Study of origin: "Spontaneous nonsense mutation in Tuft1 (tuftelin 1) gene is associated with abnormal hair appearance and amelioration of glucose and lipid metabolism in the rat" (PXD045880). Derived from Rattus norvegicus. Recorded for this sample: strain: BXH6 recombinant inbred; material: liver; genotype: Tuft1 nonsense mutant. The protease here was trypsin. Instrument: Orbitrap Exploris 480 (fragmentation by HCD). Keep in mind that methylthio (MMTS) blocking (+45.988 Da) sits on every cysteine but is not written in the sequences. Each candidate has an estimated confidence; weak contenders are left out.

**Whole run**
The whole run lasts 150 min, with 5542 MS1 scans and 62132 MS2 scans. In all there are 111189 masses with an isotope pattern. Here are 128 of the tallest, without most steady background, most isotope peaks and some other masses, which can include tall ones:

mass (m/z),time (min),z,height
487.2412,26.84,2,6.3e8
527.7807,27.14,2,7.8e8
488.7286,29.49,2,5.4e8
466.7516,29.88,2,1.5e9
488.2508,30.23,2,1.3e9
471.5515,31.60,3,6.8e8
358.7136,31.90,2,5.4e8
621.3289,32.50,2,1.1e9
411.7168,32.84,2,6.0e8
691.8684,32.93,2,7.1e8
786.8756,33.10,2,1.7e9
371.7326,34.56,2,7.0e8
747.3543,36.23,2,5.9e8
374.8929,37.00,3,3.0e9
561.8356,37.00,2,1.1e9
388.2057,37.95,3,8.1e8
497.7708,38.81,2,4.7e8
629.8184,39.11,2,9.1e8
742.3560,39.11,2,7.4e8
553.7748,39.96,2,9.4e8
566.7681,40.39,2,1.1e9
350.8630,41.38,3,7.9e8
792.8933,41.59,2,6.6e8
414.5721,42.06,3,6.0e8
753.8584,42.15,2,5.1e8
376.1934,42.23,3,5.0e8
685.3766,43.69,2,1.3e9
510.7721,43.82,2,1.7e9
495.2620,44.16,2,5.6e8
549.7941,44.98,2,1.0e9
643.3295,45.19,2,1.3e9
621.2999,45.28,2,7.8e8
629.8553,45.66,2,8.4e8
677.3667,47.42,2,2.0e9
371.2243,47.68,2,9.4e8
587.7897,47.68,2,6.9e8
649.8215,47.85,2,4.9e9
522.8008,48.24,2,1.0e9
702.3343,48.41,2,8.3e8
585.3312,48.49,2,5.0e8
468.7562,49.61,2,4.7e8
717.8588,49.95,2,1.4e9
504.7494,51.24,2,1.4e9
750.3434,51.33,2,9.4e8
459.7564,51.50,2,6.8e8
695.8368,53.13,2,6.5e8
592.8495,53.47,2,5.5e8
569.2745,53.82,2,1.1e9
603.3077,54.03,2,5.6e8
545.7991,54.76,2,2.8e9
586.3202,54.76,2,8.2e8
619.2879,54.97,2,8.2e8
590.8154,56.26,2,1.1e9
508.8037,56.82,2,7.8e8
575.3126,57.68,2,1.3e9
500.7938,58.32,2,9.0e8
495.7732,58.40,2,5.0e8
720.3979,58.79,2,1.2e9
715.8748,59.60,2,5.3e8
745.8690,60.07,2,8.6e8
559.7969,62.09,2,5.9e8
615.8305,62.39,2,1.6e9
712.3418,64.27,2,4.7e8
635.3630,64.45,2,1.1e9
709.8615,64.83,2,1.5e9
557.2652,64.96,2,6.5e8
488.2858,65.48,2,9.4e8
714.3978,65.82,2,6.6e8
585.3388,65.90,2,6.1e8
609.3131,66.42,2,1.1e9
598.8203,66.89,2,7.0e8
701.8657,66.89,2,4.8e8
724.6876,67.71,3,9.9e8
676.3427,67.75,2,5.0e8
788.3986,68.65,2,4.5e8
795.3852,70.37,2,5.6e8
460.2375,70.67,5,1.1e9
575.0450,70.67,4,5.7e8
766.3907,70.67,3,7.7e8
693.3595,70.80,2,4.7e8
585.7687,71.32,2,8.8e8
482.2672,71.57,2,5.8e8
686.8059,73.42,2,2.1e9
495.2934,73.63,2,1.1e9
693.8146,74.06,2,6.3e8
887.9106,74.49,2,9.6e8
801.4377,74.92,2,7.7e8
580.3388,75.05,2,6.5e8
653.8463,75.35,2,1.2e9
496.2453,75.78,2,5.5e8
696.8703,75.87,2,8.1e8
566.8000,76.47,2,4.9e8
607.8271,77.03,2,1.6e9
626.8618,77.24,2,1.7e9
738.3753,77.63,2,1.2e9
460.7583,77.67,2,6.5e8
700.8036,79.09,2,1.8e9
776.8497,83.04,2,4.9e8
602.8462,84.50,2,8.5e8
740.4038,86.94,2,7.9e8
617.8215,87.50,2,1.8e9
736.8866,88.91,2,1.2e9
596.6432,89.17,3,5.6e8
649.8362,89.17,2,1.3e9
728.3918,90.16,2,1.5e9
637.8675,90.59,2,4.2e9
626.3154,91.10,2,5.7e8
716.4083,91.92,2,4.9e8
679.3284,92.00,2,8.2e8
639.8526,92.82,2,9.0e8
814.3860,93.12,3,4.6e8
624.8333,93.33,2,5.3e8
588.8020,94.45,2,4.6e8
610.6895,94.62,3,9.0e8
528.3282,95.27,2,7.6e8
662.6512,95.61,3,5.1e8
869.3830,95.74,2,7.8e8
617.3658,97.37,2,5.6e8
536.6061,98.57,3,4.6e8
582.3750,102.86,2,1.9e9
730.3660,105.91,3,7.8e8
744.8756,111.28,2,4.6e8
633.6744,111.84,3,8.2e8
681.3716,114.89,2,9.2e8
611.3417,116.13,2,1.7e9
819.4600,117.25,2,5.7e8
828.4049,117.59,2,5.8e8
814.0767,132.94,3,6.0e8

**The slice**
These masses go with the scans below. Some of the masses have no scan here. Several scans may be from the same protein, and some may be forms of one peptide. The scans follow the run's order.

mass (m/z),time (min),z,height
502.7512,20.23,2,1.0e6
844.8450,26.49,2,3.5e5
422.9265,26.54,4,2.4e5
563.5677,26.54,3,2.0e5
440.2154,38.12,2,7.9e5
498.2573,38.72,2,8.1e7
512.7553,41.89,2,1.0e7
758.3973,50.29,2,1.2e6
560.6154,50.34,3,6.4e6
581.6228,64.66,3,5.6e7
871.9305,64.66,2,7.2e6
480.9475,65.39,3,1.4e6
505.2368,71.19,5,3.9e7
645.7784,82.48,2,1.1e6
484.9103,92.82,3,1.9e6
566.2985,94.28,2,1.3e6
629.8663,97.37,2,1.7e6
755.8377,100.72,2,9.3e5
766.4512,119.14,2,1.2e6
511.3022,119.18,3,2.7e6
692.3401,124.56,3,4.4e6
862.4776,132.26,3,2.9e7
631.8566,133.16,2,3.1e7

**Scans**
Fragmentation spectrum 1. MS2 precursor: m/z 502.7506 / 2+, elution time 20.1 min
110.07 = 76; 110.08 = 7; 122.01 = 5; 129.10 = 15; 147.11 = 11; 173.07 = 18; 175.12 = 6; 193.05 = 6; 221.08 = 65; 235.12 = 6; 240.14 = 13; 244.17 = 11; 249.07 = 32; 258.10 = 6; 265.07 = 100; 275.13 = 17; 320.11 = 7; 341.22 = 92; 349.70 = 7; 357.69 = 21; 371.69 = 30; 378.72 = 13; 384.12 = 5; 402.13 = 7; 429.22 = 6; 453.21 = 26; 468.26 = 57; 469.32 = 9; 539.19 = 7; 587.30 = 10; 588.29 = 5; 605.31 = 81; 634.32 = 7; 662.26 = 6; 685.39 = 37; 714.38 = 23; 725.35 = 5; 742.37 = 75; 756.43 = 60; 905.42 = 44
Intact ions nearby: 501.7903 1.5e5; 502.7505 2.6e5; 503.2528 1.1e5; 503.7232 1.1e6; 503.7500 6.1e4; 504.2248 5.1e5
Interpretation: VCASEKPPK
Posterior probability: 99%
Runners-up: none
Peak identities: 129.10 y(1)-H2O; 147.11 y(1); 221.08 a(2); 244.17 y(2); 249.07 b(2); 320.11 b(3); 341.22 y(3); 378.72 y(7)++; 453.21 y(8)++; 469.32 y(4); 685.39 y(6); 756.43 y(7); 905.42 y(8)
Another precursor seems to contribute: RVPDHHPC (2+, m/z 503.72): 265.07 y(2); 402.13 y(3); 468.26 b(4); 539.19 y(4); 605.31 b(5); 742.37 b(6)

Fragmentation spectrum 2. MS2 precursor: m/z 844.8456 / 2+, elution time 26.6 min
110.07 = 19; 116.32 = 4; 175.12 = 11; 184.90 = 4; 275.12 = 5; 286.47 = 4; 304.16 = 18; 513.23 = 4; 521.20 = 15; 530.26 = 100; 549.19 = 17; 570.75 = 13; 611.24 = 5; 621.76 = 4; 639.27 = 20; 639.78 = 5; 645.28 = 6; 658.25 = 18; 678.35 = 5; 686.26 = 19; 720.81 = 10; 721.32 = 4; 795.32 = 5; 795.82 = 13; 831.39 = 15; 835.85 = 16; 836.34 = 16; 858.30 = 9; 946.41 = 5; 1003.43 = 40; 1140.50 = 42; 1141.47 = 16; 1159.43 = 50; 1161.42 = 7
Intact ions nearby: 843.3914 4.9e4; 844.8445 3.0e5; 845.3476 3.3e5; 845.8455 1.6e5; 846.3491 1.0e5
Interpretation: VCYHHGDSVDPEER
Posterior probability: 99%
Runners-up: none
Peak identities: 110.07 immonium H; 175.12 y(1); 275.12 internal-HH; 304.16 y(2); 513.23 y(4)-NH3; 521.20 a(4); 530.26 y(4); 549.19 b(4); 570.75 y(10)++; 639.27 y(11)++; 645.28 y(5); 658.25 a(5); 686.26 b(5); 720.81 y(12)++; 795.32 y(13)++; 831.39 y(7); 835.85 p-H2O++; 836.34 p-NH3++; 858.30 b(7); 946.41 y(8); 1003.43 y(9); 1140.50 y(10); 1159.43 b(10)

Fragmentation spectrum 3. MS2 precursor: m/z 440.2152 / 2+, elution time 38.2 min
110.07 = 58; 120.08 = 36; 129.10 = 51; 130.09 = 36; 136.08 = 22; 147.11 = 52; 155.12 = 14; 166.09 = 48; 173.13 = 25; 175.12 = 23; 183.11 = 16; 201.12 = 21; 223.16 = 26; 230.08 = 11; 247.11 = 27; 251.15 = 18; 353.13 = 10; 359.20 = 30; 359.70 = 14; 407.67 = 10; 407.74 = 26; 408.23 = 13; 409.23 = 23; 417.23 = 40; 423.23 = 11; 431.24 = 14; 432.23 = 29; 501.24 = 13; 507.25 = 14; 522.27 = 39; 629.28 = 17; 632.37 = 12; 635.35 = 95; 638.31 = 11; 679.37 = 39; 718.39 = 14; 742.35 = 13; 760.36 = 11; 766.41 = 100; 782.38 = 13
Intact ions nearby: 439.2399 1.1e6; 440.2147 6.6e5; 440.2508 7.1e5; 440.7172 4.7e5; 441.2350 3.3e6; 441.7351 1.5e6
Interpretation: HIYLGCK
Posterior probability: 98%
Runners-up: none
Peak identities: 110.07 immonium H; 129.10 y(1)-H2O; 130.09 y(1)-NH3; 136.08 immonium Y; 147.11 y(1); 223.16 a(2); 251.15 b(2); 353.13 y(3); 629.28 y(5); 742.35 y(6)

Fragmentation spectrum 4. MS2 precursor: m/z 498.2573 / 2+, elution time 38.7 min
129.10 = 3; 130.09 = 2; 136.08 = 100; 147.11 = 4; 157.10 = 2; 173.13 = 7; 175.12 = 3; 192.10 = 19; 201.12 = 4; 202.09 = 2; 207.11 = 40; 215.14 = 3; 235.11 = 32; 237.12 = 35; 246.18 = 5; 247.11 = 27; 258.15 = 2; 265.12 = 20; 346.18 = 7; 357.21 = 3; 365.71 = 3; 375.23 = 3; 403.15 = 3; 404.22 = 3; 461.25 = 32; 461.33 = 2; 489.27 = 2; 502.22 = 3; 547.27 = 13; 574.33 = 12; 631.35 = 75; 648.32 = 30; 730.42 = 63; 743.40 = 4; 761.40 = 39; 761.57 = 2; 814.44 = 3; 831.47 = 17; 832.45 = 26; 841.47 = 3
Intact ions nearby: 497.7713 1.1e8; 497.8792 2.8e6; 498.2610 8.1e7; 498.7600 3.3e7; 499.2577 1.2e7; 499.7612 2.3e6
Interpretation: YALTGDEVK
Posterior probability: 99%
Runners-up: none
Peak identities: 129.10 y(1)-H2O; 130.09 y(1)-NH3; 136.08 immonium Y; 147.11 y(1); 207.11 a(2); 215.14 internal-LT; 235.11 b(2); 246.18 y(2); 357.21 y(3)-H2O; 375.23 y(3); 403.15 internal-TGDE; 547.27 y(5); 648.32 y(6); 743.40 y(7)-H2O; 761.40 y(7); 832.45 y(8)
Another precursor seems to contribute: YTVGLGQTR (2+, m/z 497.77): 175.12 y(1); 265.12 b(2); 404.22 y(3); 461.25 y(4); 574.33 y(5); 631.35 y(6); 730.42 y(7); 831.47 y(8)

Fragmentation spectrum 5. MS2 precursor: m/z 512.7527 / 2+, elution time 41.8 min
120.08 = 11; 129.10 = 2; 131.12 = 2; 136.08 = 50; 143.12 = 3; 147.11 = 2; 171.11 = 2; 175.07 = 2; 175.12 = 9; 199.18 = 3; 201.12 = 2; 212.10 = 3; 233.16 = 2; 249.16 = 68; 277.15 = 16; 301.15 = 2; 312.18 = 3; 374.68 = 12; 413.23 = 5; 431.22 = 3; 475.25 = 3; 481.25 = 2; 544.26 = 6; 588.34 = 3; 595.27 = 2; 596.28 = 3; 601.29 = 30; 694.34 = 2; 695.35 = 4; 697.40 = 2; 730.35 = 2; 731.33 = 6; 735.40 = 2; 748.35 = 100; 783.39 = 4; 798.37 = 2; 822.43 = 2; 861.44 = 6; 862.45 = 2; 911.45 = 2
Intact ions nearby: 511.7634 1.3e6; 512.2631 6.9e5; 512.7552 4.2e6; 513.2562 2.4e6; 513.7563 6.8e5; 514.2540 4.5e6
Interpretation: YIFGMTHR
Posterior probability: 90%
Runners-up: none
Peak identities: 120.08 immonium F; 136.08 immonium Y; 175.12 y(1); 249.16 a(2); 277.15 b(2); 301.15 y(5)++; 312.18 y(2); 374.68 y(6)++; 413.23 y(3); 431.22 y(7)++; 481.25 b(4); 544.26 y(4); 601.29 y(5); 730.35 y(6)-H2O; 731.33 y(6)-NH3; 748.35 y(6); 861.44 y(7)

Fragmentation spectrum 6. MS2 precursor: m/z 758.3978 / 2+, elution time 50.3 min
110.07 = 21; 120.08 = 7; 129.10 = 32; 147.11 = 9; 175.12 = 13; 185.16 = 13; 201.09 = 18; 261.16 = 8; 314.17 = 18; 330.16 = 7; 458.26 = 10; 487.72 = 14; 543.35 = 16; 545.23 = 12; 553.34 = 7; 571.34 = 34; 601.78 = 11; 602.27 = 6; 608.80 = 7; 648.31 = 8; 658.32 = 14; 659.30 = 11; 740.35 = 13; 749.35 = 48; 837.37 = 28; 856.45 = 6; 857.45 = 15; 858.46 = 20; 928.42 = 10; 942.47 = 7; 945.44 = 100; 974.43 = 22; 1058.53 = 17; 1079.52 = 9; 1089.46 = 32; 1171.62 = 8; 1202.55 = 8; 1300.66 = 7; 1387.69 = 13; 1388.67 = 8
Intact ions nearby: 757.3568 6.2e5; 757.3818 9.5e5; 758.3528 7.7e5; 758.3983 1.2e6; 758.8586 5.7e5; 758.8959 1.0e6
Interpretation: KSELLPAEWNSNK
Posterior probability: 99%
Runners-up: none
Peak identities: 129.10 y(1)-H2O; 147.11 y(1); 261.16 y(2); 330.16 internal-SEL; 458.26 b(4); 543.35 a(5); 553.34 b(5)-H2O; 571.34 b(5); 648.31 y(5); 928.42 y(8)-NH3; 945.44 y(8); 1058.53 y(9); 1171.62 y(10); 1300.66 y(11); 1387.69 y(12)
Another precursor seems to contribute: EALIDHGEEFAER (2+, m/z 758.36): 175.12 y(1); 201.09 b(2); 314.17 b(3); 837.37 y(7); 974.43 y(8); 1089.46 y(9); 1202.55 y(10)

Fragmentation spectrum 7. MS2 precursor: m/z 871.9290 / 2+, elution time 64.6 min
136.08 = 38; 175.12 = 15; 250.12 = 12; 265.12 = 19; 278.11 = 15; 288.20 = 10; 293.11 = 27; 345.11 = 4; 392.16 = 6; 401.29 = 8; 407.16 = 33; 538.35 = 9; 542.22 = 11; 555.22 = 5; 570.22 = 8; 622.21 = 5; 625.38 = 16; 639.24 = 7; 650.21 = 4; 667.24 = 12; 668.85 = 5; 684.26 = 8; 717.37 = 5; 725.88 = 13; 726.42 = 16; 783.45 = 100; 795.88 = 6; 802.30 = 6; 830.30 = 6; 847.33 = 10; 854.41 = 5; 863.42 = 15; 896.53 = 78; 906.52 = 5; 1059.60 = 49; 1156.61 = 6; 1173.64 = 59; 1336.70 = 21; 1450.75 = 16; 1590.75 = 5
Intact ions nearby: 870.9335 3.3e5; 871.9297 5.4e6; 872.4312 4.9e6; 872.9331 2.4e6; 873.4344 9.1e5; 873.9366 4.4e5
Interpretation: YENYNYLGTSHLLR
Posterior probability: 99%
Runners-up: none
Peak identities: 136.08 immonium Y; 175.12 y(1); 250.12 internal-NY-CO; 265.12 a(2); 278.11 internal-NY; 288.20 y(2); 293.11 b(2); 392.16 internal-NYN; 401.29 y(3); 407.16 b(3); 538.35 y(4); 542.22 a(4); 555.22 internal-NYNY; 570.22 b(4); 625.38 y(5); 667.24 b(5)-NH3; 668.85 y(11)++; 684.26 b(5); 717.37 y(12)-NH3++; 725.88 y(12)++; 783.45 y(7); 830.30 b(6)-NH3; 847.33 b(6); 863.42 p-NH3++; 896.53 y(8); 1059.60 y(9); 1156.61 y(10)-NH3; 1173.64 y(10); 1336.70 y(11); 1450.75 y(12)

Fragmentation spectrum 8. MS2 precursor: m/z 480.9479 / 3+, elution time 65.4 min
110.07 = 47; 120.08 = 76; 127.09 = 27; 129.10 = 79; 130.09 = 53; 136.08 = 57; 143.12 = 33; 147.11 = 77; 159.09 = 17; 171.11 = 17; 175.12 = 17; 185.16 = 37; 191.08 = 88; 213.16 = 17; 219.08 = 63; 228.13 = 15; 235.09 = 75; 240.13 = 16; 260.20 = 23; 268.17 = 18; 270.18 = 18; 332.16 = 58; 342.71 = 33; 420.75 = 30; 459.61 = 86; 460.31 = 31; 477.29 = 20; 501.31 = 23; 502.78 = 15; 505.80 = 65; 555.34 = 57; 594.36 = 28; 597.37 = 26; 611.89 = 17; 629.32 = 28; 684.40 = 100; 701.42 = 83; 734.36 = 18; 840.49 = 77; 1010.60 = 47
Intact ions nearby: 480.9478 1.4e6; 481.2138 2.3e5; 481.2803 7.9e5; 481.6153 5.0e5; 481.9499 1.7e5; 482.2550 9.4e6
Interpretation: M(+15.99)ALVGLGVSHSILK
Posterior probability: 99%
Runners-up: none
Peak identities: 110.07 immonium H; 129.10 y(1)-H2O; 130.09 y(1)-NH3; 143.12 internal-GL-CO; 147.11 y(1); 171.11 internal-GL; 185.16 internal-LV-CO; 191.08 a(2); 213.16 internal-LV; 219.08 b(2); 228.13 internal-GLG; 260.20 y(2); 268.17 b(3)-CH4SO; 270.18 internal-LVG; 332.16 b(3); 342.71 y(6)++; 420.75 y(8)++; 459.61 p-CH4SO+++; 460.31 y(4); 477.29 y(9)++; 505.80 y(10)++; 555.34 y(11)++; 594.36 b(7)-CH4SO; 597.37 y(5); 611.89 y(12)++; 684.40 y(6); 840.49 y(8); 1010.60 y(10)

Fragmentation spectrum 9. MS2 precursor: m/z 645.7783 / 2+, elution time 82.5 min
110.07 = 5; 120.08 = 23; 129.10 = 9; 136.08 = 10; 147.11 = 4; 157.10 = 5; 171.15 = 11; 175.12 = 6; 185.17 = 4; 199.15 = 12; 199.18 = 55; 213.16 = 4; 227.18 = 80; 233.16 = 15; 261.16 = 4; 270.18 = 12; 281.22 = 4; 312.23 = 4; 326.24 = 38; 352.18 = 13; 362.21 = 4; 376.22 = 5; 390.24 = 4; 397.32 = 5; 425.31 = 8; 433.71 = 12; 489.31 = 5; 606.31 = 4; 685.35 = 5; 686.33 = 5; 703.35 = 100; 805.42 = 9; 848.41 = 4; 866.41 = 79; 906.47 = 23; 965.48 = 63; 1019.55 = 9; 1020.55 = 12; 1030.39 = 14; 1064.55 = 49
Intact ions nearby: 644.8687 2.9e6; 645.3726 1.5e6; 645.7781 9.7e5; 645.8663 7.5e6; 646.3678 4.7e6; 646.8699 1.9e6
Interpretation: LFDDCTQQFK
Posterior probability: 60%
Runners-up: none
Peak identities: 120.08 immonium F; 129.10 y(1)-H2O; 147.11 y(1); 233.16 a(2); 261.16 b(2); 1030.39 y(8)

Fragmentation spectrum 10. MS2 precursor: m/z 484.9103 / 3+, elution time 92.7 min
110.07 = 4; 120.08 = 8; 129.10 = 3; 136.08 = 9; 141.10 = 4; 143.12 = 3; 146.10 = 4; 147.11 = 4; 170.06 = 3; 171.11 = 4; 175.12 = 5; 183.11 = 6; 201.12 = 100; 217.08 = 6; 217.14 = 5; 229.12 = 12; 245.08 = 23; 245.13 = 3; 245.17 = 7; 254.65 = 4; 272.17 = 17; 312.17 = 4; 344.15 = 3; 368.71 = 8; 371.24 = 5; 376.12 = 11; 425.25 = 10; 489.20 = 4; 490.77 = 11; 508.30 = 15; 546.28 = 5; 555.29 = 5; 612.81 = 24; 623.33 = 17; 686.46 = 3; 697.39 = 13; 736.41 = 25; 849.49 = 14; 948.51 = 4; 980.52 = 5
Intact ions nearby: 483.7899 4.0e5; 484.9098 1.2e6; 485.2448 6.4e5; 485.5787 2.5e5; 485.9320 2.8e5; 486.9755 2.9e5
Interpretation: DLDEMLLDHVPR
Posterior probability: 99%
Runners-up: none
Peak identities: 110.07 immonium H; 175.12 y(1); 201.12 a(2); 217.08 internal-DE-CO; 217.14 internal-ML-CO; 229.12 b(2); 245.08 internal-DE; 245.13 internal-ML; 254.65 y(4)++; 272.17 y(2); 312.17 y(5)++; 344.15 b(3); 368.71 y(6)++; 371.24 y(3); 376.12 internal-DEM; 425.25 y(7)++; 489.20 internal-LDEM; 490.77 y(8)++; 508.30 y(4); 546.28 y(9)-H2O++; 555.29 y(9)++; 612.81 y(10)++; 623.33 y(5); 736.41 y(6); 849.49 y(7)

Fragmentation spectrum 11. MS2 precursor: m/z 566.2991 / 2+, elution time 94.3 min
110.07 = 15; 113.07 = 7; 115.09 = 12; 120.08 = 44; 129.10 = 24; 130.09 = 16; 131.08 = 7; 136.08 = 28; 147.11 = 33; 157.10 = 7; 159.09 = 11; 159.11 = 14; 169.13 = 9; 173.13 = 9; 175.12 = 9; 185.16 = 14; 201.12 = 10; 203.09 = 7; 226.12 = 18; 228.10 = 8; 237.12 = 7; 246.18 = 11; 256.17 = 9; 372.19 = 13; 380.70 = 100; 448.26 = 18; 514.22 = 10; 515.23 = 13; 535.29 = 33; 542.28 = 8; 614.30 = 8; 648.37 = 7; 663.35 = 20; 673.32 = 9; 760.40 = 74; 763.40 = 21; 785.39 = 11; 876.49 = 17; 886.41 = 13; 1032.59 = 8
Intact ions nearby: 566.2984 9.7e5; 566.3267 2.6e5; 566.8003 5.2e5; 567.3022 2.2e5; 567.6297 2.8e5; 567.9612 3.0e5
Interpretation: (-17.03)-QFLPQSAMVK
Posterior probability: 99%
Runners-up: none
Peak identities: 120.08 immonium F; 129.10 y(1)-H2O; 130.09 y(1)-NH3; 147.11 y(1); 203.09 internal-AM; 226.12 internal-PQ; 246.18 y(2); 372.19 b(3); 380.70 y(7)++; 448.26 y(4); 515.23 internal-PQSAM; 535.29 y(5); 614.30 internal-PQSAMV; 663.35 y(6); 760.40 y(7); 886.41 b(8)

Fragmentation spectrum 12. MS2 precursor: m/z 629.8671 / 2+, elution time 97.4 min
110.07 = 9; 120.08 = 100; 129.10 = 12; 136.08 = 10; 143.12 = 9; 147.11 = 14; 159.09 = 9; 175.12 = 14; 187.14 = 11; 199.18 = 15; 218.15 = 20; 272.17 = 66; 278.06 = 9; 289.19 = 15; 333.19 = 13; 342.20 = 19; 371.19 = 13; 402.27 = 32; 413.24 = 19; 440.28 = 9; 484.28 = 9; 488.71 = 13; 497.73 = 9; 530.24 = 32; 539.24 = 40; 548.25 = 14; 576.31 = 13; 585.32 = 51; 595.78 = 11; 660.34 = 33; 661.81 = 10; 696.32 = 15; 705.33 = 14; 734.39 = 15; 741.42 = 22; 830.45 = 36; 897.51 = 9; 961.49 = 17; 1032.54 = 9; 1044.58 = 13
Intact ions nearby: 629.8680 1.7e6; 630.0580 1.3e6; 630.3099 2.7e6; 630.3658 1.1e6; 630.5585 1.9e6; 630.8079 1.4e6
Interpretation: LTFGVAILGDPR
Posterior probability: 90%
Runners-up: none
Peak identities: 120.08 immonium F; 175.12 y(1); 187.14 a(2); 272.17 y(2); 741.42 y(7); 897.51 y(9); 1044.58 y(10)

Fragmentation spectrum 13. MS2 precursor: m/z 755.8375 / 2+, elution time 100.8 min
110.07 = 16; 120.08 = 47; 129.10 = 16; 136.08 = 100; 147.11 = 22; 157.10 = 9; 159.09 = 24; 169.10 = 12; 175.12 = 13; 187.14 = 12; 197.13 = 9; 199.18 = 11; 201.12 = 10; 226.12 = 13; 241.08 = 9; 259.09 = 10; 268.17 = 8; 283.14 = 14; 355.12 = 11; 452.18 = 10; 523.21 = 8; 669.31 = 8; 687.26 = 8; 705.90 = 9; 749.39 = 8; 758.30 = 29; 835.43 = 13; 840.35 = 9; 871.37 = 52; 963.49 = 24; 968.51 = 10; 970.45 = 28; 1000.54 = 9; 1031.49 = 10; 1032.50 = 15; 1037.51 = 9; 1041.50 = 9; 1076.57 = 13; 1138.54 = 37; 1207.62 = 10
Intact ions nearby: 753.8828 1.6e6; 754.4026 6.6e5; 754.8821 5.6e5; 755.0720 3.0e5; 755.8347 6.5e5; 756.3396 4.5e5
Interpretation: EENPAVLAESCFR
Posterior probability: 99%
Runners-up: none
Peak identities: 120.08 immonium F; 175.12 y(1); 241.08 b(2)-H2O; 259.09 b(2); 268.17 internal-PAV; 355.12 b(3)-H2O; 452.18 b(4)-H2O; 523.21 b(5)-H2O; 687.26 y(5); 758.30 y(6); 871.37 y(7); 970.45 y(8); 1138.54 y(10)

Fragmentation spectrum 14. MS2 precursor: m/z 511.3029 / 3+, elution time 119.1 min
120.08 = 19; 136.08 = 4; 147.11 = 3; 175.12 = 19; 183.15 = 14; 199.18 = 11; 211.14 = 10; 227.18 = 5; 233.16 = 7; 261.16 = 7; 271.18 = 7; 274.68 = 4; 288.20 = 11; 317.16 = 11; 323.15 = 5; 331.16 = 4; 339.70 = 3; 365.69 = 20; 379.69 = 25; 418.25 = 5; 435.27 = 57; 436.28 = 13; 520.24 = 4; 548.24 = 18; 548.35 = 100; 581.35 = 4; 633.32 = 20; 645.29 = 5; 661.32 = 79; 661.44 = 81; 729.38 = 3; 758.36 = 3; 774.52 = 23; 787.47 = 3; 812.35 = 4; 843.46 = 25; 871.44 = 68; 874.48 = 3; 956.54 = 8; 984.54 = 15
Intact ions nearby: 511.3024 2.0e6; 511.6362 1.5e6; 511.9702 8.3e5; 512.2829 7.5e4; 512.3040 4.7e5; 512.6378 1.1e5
Interpretation: LRECLPLIIFLR
Posterior probability: 99%
Runners-up: none
Peak identities: 120.08 immonium F; 175.12 y(1); 183.15 internal-LP-CO; 199.18 internal-LI-CO; 211.14 internal-LP; 227.18 internal-LI; 233.16 internal-IF-CO; 261.16 internal-IF; 271.18 y(2)-NH3; 274.68 y(4)++; 288.20 y(2); 331.16 b(5)++; 379.69 b(6)++; 418.25 y(3)-NH3; 435.27 y(3); 520.24 a(4); 548.24 b(4); 548.35 y(4); 633.32 a(5); 661.32 b(5); 661.44 y(5); 774.52 y(6); 956.54 a(8); 984.54 b(8)

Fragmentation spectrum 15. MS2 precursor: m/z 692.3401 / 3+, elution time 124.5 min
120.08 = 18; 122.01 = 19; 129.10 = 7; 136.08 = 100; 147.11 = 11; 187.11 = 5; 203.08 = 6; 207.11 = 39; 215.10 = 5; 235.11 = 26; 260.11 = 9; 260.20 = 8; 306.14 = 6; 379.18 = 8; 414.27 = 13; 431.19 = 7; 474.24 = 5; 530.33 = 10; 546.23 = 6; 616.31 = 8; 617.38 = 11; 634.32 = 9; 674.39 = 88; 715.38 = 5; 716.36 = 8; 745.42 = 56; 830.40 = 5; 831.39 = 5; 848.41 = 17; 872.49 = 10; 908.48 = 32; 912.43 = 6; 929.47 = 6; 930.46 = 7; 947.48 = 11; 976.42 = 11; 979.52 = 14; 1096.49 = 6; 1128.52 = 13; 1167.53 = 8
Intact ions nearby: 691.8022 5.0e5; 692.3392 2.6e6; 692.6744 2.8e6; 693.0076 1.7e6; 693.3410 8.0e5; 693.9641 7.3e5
Interpretation: SFANTLVDVCAYAGSGNVLK
Posterior probability: 99%
Runners-up: none
Peak identities: 120.08 immonium F; 129.10 y(1)-H2O; 136.08 immonium Y; 147.11 y(1); 187.11 internal-VD-CO; 207.11 a(2); 215.10 internal-VD; 235.11 b(2); 260.20 y(2); 306.14 b(3); 530.33 y(5); 616.31 b(6)-H2O; 634.32 b(6); 674.39 y(7); 715.38 b(7)-H2O; 716.36 b(7)-NH3; 745.42 y(8); 830.40 b(8)-H2O; 831.39 b(8)-NH3; 848.41 b(8); 908.48 y(9); 912.43 y(18)-NH3++; 929.47 b(9)-H2O; 930.46 b(9)-NH3; 947.48 b(9); 979.52 y(10); 1096.49 b(10); 1128.52 y(11); 1167.53 b(11)

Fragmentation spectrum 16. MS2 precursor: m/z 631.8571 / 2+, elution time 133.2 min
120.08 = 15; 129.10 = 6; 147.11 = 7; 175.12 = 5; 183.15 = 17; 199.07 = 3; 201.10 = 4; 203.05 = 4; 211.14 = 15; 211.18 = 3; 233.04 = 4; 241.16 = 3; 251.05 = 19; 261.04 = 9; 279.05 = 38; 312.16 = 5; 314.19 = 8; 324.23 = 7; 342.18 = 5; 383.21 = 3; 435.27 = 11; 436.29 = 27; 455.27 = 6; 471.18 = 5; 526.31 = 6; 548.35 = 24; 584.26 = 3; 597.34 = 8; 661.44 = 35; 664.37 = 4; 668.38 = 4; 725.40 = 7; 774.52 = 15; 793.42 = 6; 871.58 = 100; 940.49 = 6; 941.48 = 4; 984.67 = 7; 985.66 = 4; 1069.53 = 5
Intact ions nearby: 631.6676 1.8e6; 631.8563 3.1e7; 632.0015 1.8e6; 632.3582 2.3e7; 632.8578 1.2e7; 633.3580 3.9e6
Compared with scan 14, the neutral mass is about 269.19 Da lighter. Recurring here: scan 14's y(1), y(3), y(4), y(5) and y(6). Moved by the same mass: that scan's b(4) to 279.05 (b(2) here).
Interpretation: ECLPLIIFLR
Posterior probability: 99%
Runners-up: none
Peak identities: 120.08 immonium F; 175.12 y(1); 183.15 internal-LP-CO; 211.14 internal-LP; 251.05 a(2); 261.04 b(2)-H2O; 279.05 b(2); 324.23 internal-LPL; 435.27 y(3); 436.29 y(7)++; 471.18 b(4)-H2O; 548.35 y(4); 661.44 y(5); 774.52 y(6); 871.58 y(7); 984.67 y(8)

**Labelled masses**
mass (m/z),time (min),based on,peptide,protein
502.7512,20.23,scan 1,VCASEKPPK,Usp5
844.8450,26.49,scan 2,VCYHHGDSVDPEER,Pipox
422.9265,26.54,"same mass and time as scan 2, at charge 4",VCYHHGDSVDPEER,Pipox
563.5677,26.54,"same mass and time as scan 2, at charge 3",VCYHHGDSVDPEER,Pipox
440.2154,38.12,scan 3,HIYLGCK,Efr3a
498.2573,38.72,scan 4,YALTGDEVK,Rps4x
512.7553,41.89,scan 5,YIFGMTHR,Ndufa9
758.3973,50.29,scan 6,KSELLPAEWNSNK,Psmf1
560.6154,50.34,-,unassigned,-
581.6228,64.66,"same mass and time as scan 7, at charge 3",YENYNYLGTSHLLR,Uqcrc2
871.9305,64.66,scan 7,YENYNYLGTSHLLR,Uqcrc2
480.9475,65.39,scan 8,M(+15.99)ALVGLGVSHSILK,Uqcrc2
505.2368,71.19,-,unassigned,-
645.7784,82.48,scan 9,LFDDCTQQFK (uncertain),"Ppp2r5c, if the peptide is right"
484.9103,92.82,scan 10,DLDEMLLDHVPR,Abca6
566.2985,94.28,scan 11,(-17.03)-QFLPQSAMVK,Lipa
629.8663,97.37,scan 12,LTFGVAILGDPR,Abca6
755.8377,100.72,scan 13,EENPAVLAESCFR,Efr3a
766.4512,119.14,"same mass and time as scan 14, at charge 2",LRECLPLIIFLR,Rps4x
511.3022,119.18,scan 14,LRECLPLIIFLR,Rps4x
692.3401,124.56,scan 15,SFANTLVDVCAYAGSGNVLK,Psmd2
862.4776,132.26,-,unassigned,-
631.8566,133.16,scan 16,ECLPLIIFLR,Rps4x

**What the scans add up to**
- Scans 3 and 13: 2 peptides of EFR3 homolog A (Efr3a, A0ABK0LXL3). These scans cover residues 254-266 and 558-564 of its 846 residues.
- Scans 4, 14 and 16: 3 peptides of Small ribosomal subunit protein eS4 (Rps4x, P62703). These scans cover residues 38-49 and 54-62 of its 263 residues.
- Scans 7 and 8: 2 peptides of Cytochrome b-c1 complex subunit 2, mitochondrial (Uqcrc2, P32551). These scans cover residues 70-83 and 217-230 of its 452 residues.
- Scans 10 and 12: 2 peptides of ATP binding cassette subfamily A member 6 (Abca6, M0R890). These scans cover residues 113-124 and 624-635 of its 1627 residues.